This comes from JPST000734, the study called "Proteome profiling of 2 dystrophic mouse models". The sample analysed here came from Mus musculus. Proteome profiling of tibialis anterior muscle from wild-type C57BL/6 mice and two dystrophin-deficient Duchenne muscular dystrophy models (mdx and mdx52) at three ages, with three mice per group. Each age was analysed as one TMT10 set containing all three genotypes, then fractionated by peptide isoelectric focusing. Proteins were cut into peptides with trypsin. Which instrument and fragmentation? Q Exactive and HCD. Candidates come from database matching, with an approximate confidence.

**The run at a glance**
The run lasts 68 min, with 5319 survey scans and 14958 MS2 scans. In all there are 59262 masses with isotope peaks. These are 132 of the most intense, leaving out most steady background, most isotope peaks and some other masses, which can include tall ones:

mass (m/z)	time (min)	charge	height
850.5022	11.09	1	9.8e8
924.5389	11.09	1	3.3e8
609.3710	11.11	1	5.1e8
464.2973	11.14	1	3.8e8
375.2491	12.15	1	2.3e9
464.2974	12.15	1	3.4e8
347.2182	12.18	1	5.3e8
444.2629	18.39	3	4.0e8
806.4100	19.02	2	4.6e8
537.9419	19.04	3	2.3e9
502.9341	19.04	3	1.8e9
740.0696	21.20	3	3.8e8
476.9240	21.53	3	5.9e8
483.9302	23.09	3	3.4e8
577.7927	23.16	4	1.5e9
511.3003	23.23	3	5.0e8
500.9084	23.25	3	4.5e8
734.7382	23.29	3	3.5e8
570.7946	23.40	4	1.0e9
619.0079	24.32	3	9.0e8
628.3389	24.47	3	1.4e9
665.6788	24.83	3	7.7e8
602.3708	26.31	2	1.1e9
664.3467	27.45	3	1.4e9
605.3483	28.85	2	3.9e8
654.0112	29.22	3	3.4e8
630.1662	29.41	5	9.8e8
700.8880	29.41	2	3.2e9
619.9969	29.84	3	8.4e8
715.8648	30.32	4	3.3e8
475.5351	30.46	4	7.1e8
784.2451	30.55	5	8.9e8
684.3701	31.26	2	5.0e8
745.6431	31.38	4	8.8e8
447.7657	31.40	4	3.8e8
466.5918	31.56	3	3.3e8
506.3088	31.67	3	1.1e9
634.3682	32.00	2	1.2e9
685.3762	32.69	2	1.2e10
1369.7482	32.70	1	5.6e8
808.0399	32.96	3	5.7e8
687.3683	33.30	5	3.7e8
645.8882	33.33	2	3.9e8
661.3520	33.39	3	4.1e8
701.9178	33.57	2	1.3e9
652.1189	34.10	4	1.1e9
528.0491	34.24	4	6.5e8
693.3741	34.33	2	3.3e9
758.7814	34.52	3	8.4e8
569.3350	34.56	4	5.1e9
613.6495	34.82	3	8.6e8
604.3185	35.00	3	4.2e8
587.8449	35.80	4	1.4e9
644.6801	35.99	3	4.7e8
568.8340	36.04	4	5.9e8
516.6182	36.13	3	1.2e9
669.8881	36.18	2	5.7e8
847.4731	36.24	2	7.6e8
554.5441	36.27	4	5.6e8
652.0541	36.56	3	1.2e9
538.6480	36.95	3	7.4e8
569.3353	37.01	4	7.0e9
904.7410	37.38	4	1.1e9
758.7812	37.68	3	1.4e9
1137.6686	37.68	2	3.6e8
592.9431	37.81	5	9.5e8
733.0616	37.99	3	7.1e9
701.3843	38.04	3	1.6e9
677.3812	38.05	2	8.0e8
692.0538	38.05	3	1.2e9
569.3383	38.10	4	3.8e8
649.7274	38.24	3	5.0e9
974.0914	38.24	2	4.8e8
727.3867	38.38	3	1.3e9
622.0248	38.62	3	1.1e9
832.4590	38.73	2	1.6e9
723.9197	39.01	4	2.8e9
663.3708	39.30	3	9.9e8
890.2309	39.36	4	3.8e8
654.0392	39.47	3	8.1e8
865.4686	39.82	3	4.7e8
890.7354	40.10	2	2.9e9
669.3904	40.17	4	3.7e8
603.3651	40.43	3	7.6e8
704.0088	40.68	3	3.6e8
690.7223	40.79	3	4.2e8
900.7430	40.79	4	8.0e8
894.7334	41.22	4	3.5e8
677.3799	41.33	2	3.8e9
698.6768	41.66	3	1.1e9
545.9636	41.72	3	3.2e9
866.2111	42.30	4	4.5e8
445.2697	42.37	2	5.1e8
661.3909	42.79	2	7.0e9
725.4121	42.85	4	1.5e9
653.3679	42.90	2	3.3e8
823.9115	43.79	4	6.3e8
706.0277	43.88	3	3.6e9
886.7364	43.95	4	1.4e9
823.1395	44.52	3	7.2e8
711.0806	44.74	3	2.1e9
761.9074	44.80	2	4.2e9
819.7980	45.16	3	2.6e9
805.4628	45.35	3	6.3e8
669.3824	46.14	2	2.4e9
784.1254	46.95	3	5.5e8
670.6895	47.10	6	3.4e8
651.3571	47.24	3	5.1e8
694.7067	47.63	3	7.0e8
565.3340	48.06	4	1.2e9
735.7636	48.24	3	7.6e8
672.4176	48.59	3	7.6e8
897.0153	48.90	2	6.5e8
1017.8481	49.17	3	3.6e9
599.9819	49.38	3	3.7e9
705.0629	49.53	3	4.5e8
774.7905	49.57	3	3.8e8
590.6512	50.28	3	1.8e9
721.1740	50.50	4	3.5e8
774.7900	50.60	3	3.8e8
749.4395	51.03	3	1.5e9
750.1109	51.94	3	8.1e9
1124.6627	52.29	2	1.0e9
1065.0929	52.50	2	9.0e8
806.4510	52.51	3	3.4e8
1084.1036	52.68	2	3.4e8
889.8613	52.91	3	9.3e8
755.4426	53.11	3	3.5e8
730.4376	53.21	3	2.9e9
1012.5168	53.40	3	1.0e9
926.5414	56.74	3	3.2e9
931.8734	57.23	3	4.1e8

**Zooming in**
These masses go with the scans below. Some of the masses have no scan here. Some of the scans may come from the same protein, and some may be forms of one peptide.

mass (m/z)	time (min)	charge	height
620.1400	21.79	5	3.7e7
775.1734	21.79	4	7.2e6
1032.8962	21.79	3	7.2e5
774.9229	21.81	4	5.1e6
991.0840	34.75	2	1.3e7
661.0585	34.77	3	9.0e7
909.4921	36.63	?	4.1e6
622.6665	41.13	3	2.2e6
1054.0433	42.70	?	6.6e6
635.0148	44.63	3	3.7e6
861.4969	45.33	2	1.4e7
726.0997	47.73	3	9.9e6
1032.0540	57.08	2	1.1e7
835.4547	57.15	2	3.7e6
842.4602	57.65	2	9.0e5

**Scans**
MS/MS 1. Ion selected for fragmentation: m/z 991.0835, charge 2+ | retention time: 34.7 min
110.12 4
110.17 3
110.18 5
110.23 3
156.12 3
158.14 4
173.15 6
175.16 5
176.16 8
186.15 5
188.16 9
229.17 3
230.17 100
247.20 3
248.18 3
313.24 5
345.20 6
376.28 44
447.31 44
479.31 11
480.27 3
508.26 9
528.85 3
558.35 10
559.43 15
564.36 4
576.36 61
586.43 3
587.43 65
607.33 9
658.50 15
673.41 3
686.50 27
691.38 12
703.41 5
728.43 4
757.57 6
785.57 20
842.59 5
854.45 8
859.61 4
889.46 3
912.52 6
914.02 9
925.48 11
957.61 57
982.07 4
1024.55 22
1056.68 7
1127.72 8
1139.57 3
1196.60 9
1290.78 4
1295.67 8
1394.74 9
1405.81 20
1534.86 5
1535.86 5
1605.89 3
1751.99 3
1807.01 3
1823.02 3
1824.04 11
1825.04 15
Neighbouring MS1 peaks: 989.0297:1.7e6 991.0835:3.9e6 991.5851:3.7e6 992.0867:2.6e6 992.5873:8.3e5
Labelled peaks: 376.28 -> y1 +K(tmt); 447.31 -> y2 +A; 576.36 -> y3 +E; 691.38 -> y4 +D; 854.45 -> y5 +Y; 925.48 -> y6 +A; 1024.55 -> y7 +V; 1139.57 -> y8 +D; 1196.60 -> y9 +G; 1295.67 -> y10 +V; 1394.74 -> y11 +V; 587.43 -> b1 +(tmt)-K(tmt); 686.50 -> b2 +V; 785.57 -> b3 +V; 842.59 -> b4 +G; 957.61 -> b5 +D; 1056.68 -> b6 +V; 528.85 -> b6²⁺; 1127.72 -> b7 +A; 564.36 -> b7²⁺; 1290.78 -> b8 +Y; 1405.81 -> b9 +D; 703.41 -> b9²⁺; 1534.86 -> b10 +E; 1605.89 -> b11 +A; 558.35 -> y3-H2O; 559.43 -> a1; 658.50 -> a2; 757.57 -> a3; 982.07 -> precursor-H2O²⁺; 230.17 -> tag ion; 1535.86 -> b10 13C
Interpretation: (tmt)-K(tmt)VVGDVAYDEAK(tmt) (secure, 99%)
Protein: C-1-tetrahydrofolate synthase, cytoplasmic (Mthfd1, Q922D8)

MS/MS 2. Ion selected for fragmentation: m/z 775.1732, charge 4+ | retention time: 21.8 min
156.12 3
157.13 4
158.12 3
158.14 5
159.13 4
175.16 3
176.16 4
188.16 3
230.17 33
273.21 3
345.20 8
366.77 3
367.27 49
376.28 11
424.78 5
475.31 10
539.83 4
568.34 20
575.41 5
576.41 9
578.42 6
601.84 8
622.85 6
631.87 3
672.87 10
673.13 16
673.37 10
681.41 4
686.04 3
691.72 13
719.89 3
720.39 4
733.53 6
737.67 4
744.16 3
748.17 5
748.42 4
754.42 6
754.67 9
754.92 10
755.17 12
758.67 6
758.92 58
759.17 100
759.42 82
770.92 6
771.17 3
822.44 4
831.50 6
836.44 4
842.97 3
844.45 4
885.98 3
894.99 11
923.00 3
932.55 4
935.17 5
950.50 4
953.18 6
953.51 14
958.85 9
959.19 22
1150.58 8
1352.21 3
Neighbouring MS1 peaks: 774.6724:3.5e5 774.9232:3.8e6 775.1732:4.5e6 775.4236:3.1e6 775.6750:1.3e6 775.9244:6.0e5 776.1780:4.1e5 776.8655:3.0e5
Labelled peaks: 376.28 -> y1 +K(tmt); 733.53 -> y2 +K(tmt); 367.27 -> y2²⁺; 424.78 -> y3²⁺ +D; 475.31 -> y4²⁺ +T; 539.83 -> y5²⁺ +E; 345.20 -> b1 +(tmt)-D; 831.50 -> b3 +K(tmt)E; 622.85 -> b6²⁺ +EQR; 836.44 -> b10²⁺; 758.92 -> precursor-CH4SO⁴⁺; 230.17 -> tag ion; 759.17 -> precursor-CH4SO⁴⁺ 13C; 759.42 -> precursor-CH4SO⁴⁺ 13C2
Interpretation: (tmt)-DK(tmt)EEQRPSNEVTM(ox)ETDK(tmt)K(tmt) at M+1 (secure, 98%)
Protein: Protein FAM114A2 (Fam114a2, Q8VE88)

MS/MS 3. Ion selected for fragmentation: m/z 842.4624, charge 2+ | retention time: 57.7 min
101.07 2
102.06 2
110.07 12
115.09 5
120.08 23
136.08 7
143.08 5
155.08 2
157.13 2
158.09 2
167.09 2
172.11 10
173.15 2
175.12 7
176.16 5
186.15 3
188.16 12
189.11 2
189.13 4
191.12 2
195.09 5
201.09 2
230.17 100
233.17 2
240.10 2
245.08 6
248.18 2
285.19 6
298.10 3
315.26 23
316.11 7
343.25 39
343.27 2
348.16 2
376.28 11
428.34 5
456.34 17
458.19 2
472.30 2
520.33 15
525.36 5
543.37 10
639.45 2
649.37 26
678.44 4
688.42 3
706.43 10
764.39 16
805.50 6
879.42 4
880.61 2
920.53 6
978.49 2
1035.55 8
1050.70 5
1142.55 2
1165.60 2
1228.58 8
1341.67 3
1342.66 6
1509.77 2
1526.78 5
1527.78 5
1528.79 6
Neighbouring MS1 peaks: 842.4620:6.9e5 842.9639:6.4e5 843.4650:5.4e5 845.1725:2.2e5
Labelled peaks: 189.13 -> y1 +R(me); 520.33 -> y4 +AFI; 649.37 -> y5 +E; 764.39 -> y6 +D; 879.42 -> y7 +D; 978.49 -> y8 +V; 1228.58 -> y10 +SY; 1341.67 -> y11 +L; 343.25 -> b1 +(tmt)-L; 456.34 -> b2 +L; 543.37 -> b3 +S; 706.43 -> b4 +Y; 805.50 -> b5 +V; 920.53 -> b6 +D; 1035.55 -> b7 +D; 172.11 -> y1-NH3; 285.19 -> y2-NH3; 525.36 -> b3-H2O; 688.42 -> b4-H2O; 315.26 -> a1; 428.34 -> a2; 678.44 -> a4; 201.09 -> int. EA; 245.08 -> int. DE; 298.10 -> int. DEA-H2O; 316.11 -> int. DEA; 348.16 -> int. EAF; 102.06 -> Imm-E; 120.08 -> Imm-F; 136.08 -> Imm-Y; 230.17 -> tag ion
Interpretation: (tmt)-LLSYVDDEAFIR(me) (favoured, 80%); (tmt)-LLSYVDDE(me)AFIR (outside chance, 10%)
Protein: Glycogen phosphorylase, muscle form (Pygm, Q9WUB3)

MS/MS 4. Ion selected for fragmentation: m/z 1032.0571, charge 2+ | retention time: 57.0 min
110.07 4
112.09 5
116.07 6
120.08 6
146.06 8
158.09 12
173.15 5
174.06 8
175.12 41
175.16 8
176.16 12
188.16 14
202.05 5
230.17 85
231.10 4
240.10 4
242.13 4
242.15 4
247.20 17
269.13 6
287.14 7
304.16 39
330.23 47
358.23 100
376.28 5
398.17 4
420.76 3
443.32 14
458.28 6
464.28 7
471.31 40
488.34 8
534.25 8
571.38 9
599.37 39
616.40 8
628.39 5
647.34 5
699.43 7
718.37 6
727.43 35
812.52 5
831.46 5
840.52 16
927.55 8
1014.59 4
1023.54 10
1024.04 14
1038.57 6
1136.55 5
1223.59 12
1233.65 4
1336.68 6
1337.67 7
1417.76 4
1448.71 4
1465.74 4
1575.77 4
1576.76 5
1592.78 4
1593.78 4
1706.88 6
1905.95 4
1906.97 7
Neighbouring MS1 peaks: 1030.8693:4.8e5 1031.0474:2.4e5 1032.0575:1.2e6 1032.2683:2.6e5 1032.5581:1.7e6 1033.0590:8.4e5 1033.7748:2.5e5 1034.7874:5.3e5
Labelled peaks: 175.12 -> y1 +R; 304.16 -> y2 +E; 534.25 -> y4 +TE; 647.34 -> y5 +L; 718.37 -> y6 +A; 831.46 -> y7 +L; 1136.55 -> y9 +SW(diox); 1223.59 -> y10 +S; 1336.68 -> y11 +L; 1592.78 -> y13 +QQ; 358.23 -> b1 +(tmt)-Q; 471.31 -> b2 +L; 599.37 -> b3 +Q; 727.43 -> b4 +Q; 840.52 -> b5 +L; 927.55 -> b6 +S; 1014.59 -> b7 +S; 158.09 -> y1-NH3; 287.14 -> y2-NH3; 1575.77 -> y13-NH3; 330.23 -> a1; 443.32 -> a2; 571.38 -> a3; 699.43 -> a4; 812.52 -> a5; 1023.54 -> precursor-NH3²⁺; 231.10 -> int. TE; 242.15 -> int. LQ; 112.09 -> Imm-R-NH3; 230.17 -> tag ion; 1024.04 -> precursor-NH3²⁺ 13C; 1337.67 -> y11 13C; 1576.76 -> y13-NH3 13C; 1593.78 -> y13 13C
Interpretation: (tmt)-QLQQLSSW(diox)LALTEER (probable, 90%)
Protein: Utrophin (Utrn, E9Q6R7)

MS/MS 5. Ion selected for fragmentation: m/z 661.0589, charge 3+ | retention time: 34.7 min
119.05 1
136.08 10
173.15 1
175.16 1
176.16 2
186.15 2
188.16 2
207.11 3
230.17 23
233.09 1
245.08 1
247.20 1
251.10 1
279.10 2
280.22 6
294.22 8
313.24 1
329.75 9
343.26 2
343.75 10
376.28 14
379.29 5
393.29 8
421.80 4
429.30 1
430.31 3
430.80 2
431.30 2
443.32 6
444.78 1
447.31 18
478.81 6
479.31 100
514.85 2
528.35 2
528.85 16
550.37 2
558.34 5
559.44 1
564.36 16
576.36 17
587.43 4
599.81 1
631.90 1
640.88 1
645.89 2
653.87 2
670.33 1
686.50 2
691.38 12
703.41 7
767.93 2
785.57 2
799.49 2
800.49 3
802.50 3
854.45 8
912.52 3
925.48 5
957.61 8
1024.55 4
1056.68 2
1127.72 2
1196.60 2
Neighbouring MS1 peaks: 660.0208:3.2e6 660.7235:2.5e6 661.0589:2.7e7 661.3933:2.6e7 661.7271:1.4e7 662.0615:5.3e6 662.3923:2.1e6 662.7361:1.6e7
Same neutral mass as scan 1, at another charge and at about the same time. Shared peaks include scan 1's y1, y2, y3, y4, y5, y6, y7 and y9.
Labelled peaks: 376.28 -> y1 +K(tmt); 447.31 -> y2 +A; 576.36 -> y3 +E; 691.38 -> y4 +D; 854.45 -> y5 +Y; 925.48 -> y6 +A; 1024.55 -> y7 +V; 1196.60 -> y9 +GD; 587.43 -> b1 +(tmt)-K(tmt); 294.22 -> b1²⁺; 686.50 -> b2 +V; 343.75 -> b2²⁺; 785.57 -> b3 +V; 393.29 -> b3²⁺; 421.80 -> b4²⁺ +G; 957.61 -> b5 +D; 479.31 -> b5²⁺; 1056.68 -> b6 +V; 528.85 -> b6²⁺; 1127.72 -> b7 +A; 564.36 -> b7²⁺; 645.89 -> b8²⁺ +Y; 703.41 -> b9²⁺ +D; 767.93 -> b10²⁺ +E; 429.30 -> y2-H2O; 558.34 -> y3-H2O; 559.44 -> a1; 245.08 -> int. DE; 251.10 -> int. YD-CO; 279.10 -> int. YD; 136.08 -> Imm-Y; 230.17 -> tag ion
Interpretation: (tmt)-K(tmt)VVGDVAYDEAK(tmt) (secure, 99%)
Protein: C-1-tetrahydrofolate synthase, cytoplasmic (Mthfd1, Q922D8)

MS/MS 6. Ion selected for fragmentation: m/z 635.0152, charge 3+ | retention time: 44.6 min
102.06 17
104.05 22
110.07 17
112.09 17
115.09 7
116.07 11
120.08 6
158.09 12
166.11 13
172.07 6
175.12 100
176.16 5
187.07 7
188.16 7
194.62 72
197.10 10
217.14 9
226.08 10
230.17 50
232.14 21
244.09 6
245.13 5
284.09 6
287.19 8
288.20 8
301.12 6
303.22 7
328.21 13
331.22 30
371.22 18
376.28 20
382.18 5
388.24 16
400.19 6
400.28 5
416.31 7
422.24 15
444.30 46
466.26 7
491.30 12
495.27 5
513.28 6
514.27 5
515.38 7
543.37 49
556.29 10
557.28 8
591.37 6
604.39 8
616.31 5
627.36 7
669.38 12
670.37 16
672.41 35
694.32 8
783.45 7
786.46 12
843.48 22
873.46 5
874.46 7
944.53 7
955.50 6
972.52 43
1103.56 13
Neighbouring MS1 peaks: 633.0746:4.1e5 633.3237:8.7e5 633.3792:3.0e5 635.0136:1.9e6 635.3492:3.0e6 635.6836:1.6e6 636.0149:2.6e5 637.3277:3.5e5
Labelled peaks: 175.12 -> y1 +R; 166.11 -> y2²⁺ +R; 388.24 -> y3 +G; 194.62 -> y3²⁺; 466.26 -> y8²⁺; 616.31 -> y11²⁺ +NGE; 331.22 -> b1 +(tmt)-T; 444.30 -> b2 +L; 543.37 -> b3 +V; 672.41 -> b4 +E; 786.46 -> b5 +N; 843.48 -> b6 +G; 972.52 -> b7 +E; 1103.56 -> b8 +M; 158.09 -> y1-NH3; 371.22 -> y3-NH3; 556.29 -> y5-H2O; 557.28 -> y5-NH3; 669.38 -> y6-H2O; 670.37 -> y6-NH3; 783.45 -> y7-NH3; 955.50 -> b7-NH3; 303.22 -> a1; 416.31 -> a2; 515.38 -> a3; 944.53 -> a7; 172.07 -> int. NG; 187.07 -> int. GE; 217.14 -> int. MI-CO; 226.08 -> int. EN-H2O; 244.09 -> int. EN; 245.13 -> int. MI; 301.12 -> int. ENG; 400.19 -> int. ADGR; 102.06 -> Imm-E; 104.05 -> Imm-M; 112.09 -> Imm-R-NH3; 230.17 -> tag ion
Interpretation: (tmt)-TLVENGEMILADGRR (secure, 99%)
Protein: von Willebrand factor A domain-containing protein 8 (Vwa8, Q8CC88)

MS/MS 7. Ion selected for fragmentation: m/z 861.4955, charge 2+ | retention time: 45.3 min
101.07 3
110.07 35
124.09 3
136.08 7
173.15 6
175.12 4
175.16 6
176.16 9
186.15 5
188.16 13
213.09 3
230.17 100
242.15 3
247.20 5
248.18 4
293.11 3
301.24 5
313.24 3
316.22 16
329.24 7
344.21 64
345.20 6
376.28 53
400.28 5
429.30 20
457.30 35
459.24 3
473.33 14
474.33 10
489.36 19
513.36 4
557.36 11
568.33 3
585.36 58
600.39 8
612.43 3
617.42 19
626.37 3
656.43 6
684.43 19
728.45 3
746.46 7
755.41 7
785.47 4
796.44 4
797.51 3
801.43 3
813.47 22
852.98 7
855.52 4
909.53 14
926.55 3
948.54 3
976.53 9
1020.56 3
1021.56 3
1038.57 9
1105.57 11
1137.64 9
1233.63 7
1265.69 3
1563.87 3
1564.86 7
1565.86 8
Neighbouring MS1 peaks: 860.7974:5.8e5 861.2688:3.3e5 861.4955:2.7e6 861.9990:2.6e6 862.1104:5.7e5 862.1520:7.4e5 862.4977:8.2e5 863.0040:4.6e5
Labelled peaks: 376.28 -> y1 +K(tmt); 489.36 -> y2 +L; 617.42 -> y3 +Q; 746.46 -> y4 +E; 909.53 -> y5 +Y; 1038.57 -> y6 +E; 1137.64 -> y7 +V; 1265.69 -> y8 +Q; 344.21 -> b1 +(tmt)-N; 457.30 -> b2 +L; 585.36 -> b3 +Q; 684.43 -> b4 +V; 813.47 -> b5 +E; 976.53 -> b6 +Y; 1105.57 -> b7 +E; 1233.63 -> b8 +Q; 600.39 -> y3-NH3; 728.45 -> y4-H2O; 1020.56 -> y6-H2O; 568.33 -> b3-NH3; 796.44 -> b5-NH3; 316.22 -> a1; 429.30 -> a2; 557.36 -> a3; 656.43 -> a4; 785.47 -> a5; 948.54 -> a6; 852.98 -> precursor-NH3²⁺; 242.15 -> int. LQ; 293.11 -> int. EY; 101.07 -> Imm-Q; 136.08 -> Imm-Y; 230.17 -> tag ion; 1021.56 -> y6-H2O 13C
Interpretation: (tmt)-NLQVEYEQLK(tmt) (secure, 99%)
Protein: Utrophin (Utrn, E9Q6R7)

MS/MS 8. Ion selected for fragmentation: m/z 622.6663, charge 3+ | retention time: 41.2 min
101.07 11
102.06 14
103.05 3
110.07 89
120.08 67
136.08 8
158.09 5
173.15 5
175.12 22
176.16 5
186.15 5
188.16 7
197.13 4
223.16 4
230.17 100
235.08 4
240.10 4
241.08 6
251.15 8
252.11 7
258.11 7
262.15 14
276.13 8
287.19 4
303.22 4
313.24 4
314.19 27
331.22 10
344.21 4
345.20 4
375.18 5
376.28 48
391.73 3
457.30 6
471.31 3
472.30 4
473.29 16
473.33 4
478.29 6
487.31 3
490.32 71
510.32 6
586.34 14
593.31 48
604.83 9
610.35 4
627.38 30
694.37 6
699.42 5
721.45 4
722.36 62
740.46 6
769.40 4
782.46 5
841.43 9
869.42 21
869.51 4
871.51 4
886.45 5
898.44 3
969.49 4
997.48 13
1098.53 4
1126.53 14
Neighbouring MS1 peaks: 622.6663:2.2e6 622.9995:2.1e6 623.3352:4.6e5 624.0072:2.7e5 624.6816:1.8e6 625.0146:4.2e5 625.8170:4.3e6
Labelled peaks: 376.28 -> y1 +K(tmt); 490.32 -> y2 +N; 627.38 -> y3 +H; 314.19 -> y3²⁺; 740.46 -> y4 +L; 869.51 -> y5 +E; 331.22 -> b1 +(tmt)-T; 478.29 -> b2 +F; 593.31 -> b3 +D; 722.36 -> b4 +E; 869.42 -> b5 +F; 997.48 -> b6 +Q; 1126.53 -> b7 +E; 473.29 -> y2-NH3; 610.35 -> y3-NH3; 303.22 -> a1; 694.37 -> a4; 841.43 -> a5; 969.49 -> a6; 1098.53 -> a7; 223.16 -> int. LH-CO; 240.10 -> int. QE-H2O; 251.15 -> int. LH; 252.11 -> int. HN; 258.11 -> int. QE; 276.13 -> int. FQ; 101.07 -> Imm-Q; 102.06 -> Imm-E; 110.07 -> Imm-H; 120.08 -> Imm-F; 230.17 -> tag ion
Interpretation: (tmt)-TFDEFQELHNK(tmt) (secure, 99%)
Protein: Phosphatidylinositol 4-phosphate 3-kinase C2 domain-containing subunit alpha (Pik3c2a, Q61194)

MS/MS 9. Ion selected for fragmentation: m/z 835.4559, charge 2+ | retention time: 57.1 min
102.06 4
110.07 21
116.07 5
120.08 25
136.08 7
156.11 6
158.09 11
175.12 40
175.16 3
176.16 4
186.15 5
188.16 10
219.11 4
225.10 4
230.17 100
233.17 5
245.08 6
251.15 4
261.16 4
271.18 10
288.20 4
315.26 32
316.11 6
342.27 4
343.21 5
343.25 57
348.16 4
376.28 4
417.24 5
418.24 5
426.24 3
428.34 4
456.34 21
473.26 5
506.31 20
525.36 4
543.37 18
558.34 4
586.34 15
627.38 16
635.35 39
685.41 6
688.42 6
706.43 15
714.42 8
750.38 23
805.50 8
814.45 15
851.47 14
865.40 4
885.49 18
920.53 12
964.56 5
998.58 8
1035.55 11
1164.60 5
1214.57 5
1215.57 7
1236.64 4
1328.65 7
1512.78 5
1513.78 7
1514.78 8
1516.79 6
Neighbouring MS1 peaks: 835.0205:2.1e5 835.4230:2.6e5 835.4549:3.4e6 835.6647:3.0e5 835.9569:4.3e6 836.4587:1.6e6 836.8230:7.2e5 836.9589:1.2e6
Labelled peaks: 175.12 -> y1 +R; 288.20 -> y2 +I; 506.31 -> y4 +AF; 635.35 -> y5 +E; 750.38 -> y6 +D; 865.40 -> y7 +D; 1214.57 -> y10 +SYV; 343.25 -> b1 +(tmt)-L; 456.34 -> b2 +L; 543.37 -> b3 +S; 706.43 -> b4 +Y; 805.50 -> b5 +V; 920.53 -> b6 +D; 1035.55 -> b7 +D; 1164.60 -> b8 +E; 158.09 -> y1-NH3; 271.18 -> y2-NH3; 418.24 -> y3-NH3; 525.36 -> b3-H2O; 688.42 -> b4-H2O; 315.26 -> a1; 428.34 -> a2; 219.11 -> int. AF; 233.17 -> int. FI-CO; 245.08 -> int. DE; 261.16 -> int. FI; 316.11 -> int. DEA; 348.16 -> int. EAF; 102.06 -> Imm-E; 120.08 -> Imm-F; 136.08 -> Imm-Y; 230.17 -> tag ion; 1215.57 -> y10 13C
Interpretation: (tmt)-LLSYVDDEAFIR (secure, 99%)
Protein: Glycogen phosphorylase, muscle form (Pygm, Q9WUB3)

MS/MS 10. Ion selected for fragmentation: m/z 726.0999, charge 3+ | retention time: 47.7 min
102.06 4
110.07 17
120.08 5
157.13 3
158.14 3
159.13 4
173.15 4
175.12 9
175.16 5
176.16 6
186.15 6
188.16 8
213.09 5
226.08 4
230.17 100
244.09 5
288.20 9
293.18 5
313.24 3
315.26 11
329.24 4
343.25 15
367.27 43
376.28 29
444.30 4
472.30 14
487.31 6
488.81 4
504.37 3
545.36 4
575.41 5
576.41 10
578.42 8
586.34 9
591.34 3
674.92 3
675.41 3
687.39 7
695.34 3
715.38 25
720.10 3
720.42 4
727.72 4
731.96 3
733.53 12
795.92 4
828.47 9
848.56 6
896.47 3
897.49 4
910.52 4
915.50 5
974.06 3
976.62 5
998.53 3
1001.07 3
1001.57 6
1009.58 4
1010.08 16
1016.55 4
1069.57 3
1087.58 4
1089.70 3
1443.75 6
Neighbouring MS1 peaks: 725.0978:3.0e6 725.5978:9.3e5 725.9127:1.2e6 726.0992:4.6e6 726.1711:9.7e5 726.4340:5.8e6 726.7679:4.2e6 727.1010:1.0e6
Labelled peaks: 376.28 -> y1 +K(tmt); 733.53 -> y2 +K(tmt); 367.27 -> y2²⁺; 848.56 -> y3 +D; 976.62 -> y4 +Q; 488.81 -> y4²⁺; 1089.70 -> y5 +L; 545.36 -> y5²⁺; 674.92 -> y8²⁺ +STA; 343.25 -> b1 +(tmt)-L; 472.30 -> b2 +E; 586.34 -> b3 +N; 715.38 -> b4 +E; 828.47 -> b5 +L; 915.50 -> b6 +S; 1016.55 -> b7 +T; 1087.58 -> b8 +A; 1443.75 -> b11 +LQD; 897.49 -> b6-H2O; 998.53 -> b7-H2O; 1069.57 -> b8-H2O; 315.26 -> a1; 444.30 -> a2; 687.39 -> a4; 720.10 -> precursor-H2O³⁺; 720.42 -> precursor-NH3³⁺; 226.08 -> int. EN-H2O; 244.09 -> int. EN; 102.06 -> Imm-E; 230.17 -> tag ion; 675.41 -> y8²⁺ 13C
Interpretation: (tmt)-LENELSTALQDK(tmt)K(tmt) (secure, 99%)
Protein: Nuclear mitotic apparatus protein 1 (Numa1, E9Q7G0)

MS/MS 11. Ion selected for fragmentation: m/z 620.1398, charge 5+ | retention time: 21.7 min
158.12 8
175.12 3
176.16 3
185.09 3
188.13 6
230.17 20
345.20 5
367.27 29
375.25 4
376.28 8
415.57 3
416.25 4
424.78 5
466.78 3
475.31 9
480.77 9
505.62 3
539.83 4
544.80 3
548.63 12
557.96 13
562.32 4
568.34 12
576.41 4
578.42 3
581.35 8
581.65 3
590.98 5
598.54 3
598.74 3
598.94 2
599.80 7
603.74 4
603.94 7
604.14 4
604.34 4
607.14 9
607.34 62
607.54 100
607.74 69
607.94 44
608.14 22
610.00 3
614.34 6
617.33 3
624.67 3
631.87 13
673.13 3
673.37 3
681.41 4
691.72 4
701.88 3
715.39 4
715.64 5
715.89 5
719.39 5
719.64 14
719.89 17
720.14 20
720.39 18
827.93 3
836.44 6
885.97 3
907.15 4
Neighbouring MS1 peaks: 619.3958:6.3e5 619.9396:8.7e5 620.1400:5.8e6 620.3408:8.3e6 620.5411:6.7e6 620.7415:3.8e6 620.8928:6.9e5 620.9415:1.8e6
Labelled peaks: 376.28 -> y1 +K(tmt); 367.27 -> y2²⁺ +K(tmt); 424.78 -> y3²⁺ +D; 475.31 -> y4²⁺ +T; 539.83 -> y5²⁺ +E; 345.20 -> b1 +(tmt)-D; 416.25 -> b3²⁺ +K(tmt)E; 480.77 -> b4²⁺ +E; 544.80 -> b5²⁺ +Q; 415.57 -> b6³⁺ +R; 836.44 -> b10²⁺; 557.96 -> b10³⁺; 885.97 -> b11²⁺ +V; 590.98 -> b11³⁺; 624.67 -> b12³⁺ +T; 604.34 -> y6-H2O²⁺; 614.34 -> b6-NH3²⁺; 827.93 -> b10-NH3²⁺; 607.34 -> precursor-CH4SO⁵⁺; 230.17 -> tag ion; 607.54 -> precursor-CH4SO⁵⁺ 13C; 607.74 -> precursor-CH4SO⁵⁺ 13C2; 607.94 -> precursor-CH4SO⁵⁺ 13C3
Interpretation: (tmt)-DK(tmt)EEQRPSNEVTM(ox)ETDK(tmt)K(tmt) (secure, 99%)
Protein: Protein FAM114A2 (Fam114a2, Q8VE88)

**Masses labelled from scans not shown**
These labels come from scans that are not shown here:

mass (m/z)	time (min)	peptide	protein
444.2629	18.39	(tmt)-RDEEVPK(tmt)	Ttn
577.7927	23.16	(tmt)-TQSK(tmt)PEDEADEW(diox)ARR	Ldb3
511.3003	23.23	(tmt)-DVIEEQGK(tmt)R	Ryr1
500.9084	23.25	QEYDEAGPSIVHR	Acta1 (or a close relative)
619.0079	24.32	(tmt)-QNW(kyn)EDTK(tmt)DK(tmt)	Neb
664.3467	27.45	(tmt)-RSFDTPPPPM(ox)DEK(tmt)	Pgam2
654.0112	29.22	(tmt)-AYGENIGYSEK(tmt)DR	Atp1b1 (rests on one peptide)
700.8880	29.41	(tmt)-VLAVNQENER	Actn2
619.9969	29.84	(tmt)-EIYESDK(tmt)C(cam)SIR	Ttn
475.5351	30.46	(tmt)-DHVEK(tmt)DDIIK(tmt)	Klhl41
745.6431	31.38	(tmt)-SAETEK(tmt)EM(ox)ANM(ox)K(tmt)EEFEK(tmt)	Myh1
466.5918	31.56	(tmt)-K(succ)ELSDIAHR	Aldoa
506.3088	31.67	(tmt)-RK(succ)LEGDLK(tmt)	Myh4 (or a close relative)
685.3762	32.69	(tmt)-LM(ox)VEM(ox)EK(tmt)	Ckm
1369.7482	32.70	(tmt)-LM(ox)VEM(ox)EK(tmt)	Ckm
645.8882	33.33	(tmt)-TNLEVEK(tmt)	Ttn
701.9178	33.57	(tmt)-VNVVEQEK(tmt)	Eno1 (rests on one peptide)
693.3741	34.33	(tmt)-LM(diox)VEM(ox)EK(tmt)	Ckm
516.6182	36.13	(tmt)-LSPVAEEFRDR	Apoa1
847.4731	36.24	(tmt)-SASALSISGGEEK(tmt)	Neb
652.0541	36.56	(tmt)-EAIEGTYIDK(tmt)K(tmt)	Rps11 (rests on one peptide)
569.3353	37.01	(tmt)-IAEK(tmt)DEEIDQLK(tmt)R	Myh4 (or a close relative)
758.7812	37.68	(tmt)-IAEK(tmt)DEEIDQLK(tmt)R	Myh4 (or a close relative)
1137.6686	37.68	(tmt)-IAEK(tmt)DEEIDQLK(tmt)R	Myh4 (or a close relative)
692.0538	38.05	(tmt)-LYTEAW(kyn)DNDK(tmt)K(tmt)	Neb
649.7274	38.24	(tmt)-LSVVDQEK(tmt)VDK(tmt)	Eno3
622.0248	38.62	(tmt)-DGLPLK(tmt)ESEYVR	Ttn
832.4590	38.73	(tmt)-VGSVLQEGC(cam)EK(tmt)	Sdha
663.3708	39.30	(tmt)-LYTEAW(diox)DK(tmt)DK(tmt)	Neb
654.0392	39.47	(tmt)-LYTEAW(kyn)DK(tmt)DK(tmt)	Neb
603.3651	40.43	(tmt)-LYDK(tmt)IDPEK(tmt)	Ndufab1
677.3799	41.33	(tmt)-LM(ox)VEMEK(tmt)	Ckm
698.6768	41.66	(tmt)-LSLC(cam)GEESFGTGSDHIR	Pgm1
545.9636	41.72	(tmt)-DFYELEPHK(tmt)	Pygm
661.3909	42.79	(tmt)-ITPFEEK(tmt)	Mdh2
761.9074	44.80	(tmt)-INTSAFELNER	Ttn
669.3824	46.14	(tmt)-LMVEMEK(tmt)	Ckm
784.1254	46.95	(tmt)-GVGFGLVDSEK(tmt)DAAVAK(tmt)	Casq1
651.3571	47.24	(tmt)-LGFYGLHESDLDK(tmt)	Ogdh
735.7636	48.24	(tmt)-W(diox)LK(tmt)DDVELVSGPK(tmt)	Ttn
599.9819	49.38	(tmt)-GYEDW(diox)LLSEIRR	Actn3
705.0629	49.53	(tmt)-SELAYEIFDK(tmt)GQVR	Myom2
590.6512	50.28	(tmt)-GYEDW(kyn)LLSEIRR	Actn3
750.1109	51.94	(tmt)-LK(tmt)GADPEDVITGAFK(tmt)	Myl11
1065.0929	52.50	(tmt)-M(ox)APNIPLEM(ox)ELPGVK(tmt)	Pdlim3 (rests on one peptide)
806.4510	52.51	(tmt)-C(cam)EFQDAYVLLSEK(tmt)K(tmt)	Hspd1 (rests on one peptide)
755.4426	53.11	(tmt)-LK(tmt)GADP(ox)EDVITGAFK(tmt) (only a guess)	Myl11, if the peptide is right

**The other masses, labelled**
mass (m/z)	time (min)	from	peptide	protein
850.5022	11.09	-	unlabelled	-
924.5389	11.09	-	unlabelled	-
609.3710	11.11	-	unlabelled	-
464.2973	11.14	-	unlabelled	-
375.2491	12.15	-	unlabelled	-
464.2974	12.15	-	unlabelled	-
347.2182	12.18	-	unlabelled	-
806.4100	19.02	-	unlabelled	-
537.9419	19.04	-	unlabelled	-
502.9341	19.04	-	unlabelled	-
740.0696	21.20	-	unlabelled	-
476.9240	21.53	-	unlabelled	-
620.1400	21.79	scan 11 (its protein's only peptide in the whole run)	(tmt)-DK(tmt)EEQRPSNEVTM(ox)ETDK(tmt)K(tmt)	Fam114a2 (rests on one peptide)
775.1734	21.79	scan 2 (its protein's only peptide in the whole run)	(tmt)-DK(tmt)EEQRPSNEVTM(ox)ETDK(tmt)K(tmt) at M+1	Fam114a2 (rests on one peptide)
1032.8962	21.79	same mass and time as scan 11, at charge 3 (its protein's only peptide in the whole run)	(tmt)-DK(tmt)EEQRPSNEVTM(ox)ETDK(tmt)K(tmt)	Fam114a2 (rests on one peptide)
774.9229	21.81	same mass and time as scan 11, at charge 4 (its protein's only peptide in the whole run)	(tmt)-DK(tmt)EEQRPSNEVTM(ox)ETDK(tmt)K(tmt)	Fam114a2 (rests on one peptide)
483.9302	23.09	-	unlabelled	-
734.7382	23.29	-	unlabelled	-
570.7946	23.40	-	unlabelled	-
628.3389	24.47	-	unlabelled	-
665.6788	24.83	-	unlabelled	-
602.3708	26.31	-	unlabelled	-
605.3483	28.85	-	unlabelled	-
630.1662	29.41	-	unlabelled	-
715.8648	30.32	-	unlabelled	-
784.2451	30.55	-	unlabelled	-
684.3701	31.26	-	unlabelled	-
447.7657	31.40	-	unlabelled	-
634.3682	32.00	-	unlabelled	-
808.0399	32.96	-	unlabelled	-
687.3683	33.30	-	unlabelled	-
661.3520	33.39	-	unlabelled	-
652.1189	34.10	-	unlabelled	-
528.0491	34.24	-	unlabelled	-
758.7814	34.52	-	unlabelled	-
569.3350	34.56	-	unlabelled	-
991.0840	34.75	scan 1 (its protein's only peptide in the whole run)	(tmt)-K(tmt)VVGDVAYDEAK(tmt)	Mthfd1 (rests on one peptide)
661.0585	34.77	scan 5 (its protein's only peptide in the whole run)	(tmt)-K(tmt)VVGDVAYDEAK(tmt)	Mthfd1 (rests on one peptide)
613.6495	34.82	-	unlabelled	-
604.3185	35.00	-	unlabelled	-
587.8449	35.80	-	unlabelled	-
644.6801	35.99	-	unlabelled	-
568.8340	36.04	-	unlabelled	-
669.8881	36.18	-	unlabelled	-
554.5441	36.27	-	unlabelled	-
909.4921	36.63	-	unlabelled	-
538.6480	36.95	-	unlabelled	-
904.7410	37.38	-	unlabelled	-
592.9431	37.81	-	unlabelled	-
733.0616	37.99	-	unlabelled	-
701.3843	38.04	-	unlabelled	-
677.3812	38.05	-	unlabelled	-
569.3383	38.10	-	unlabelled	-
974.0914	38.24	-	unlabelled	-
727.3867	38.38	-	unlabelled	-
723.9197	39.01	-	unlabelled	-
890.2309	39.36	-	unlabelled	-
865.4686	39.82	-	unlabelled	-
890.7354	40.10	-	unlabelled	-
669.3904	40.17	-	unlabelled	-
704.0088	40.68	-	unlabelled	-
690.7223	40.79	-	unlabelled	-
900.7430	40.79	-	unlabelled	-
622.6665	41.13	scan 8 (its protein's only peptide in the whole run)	(tmt)-TFDEFQELHNK(tmt)	Pik3c2a (rests on one peptide)
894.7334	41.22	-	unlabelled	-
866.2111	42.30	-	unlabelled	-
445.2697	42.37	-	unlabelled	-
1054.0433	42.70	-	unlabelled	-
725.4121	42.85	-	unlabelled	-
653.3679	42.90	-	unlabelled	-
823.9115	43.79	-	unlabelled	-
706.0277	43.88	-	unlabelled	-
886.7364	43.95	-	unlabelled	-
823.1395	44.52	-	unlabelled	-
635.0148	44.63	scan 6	(tmt)-TLVENGEMILADGRR	Vwa8
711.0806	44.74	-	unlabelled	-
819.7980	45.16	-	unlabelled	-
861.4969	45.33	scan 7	(tmt)-NLQVEYEQLK(tmt)	Utrn
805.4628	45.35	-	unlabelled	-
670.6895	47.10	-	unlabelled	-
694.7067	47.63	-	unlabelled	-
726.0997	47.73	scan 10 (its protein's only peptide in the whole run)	(tmt)-LENELSTALQDK(tmt)K(tmt)	Numa1 (rests on one peptide)
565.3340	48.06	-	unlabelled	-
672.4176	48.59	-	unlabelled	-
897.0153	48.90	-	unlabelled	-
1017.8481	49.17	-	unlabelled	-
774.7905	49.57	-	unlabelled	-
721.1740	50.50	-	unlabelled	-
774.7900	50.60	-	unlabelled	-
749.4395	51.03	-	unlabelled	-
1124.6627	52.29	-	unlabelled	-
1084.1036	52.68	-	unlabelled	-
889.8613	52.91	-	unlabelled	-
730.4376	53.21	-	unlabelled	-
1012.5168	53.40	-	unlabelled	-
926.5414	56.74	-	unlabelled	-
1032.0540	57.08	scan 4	(tmt)-QLQQLSSW(diox)LALTEER	Utrn
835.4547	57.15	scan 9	(tmt)-LLSYVDDEAFIR	Pygm
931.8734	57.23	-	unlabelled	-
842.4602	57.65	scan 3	(tmt)-LLSYVDDEAFIR(me) (site uncertain)	Pygm

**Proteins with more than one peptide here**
- Scans 4 and 7: 2 peptides of Utrophin (Utrn, E9Q6R7). These scans cover residues 426-440 and 3274-3283 of its 3430 residues.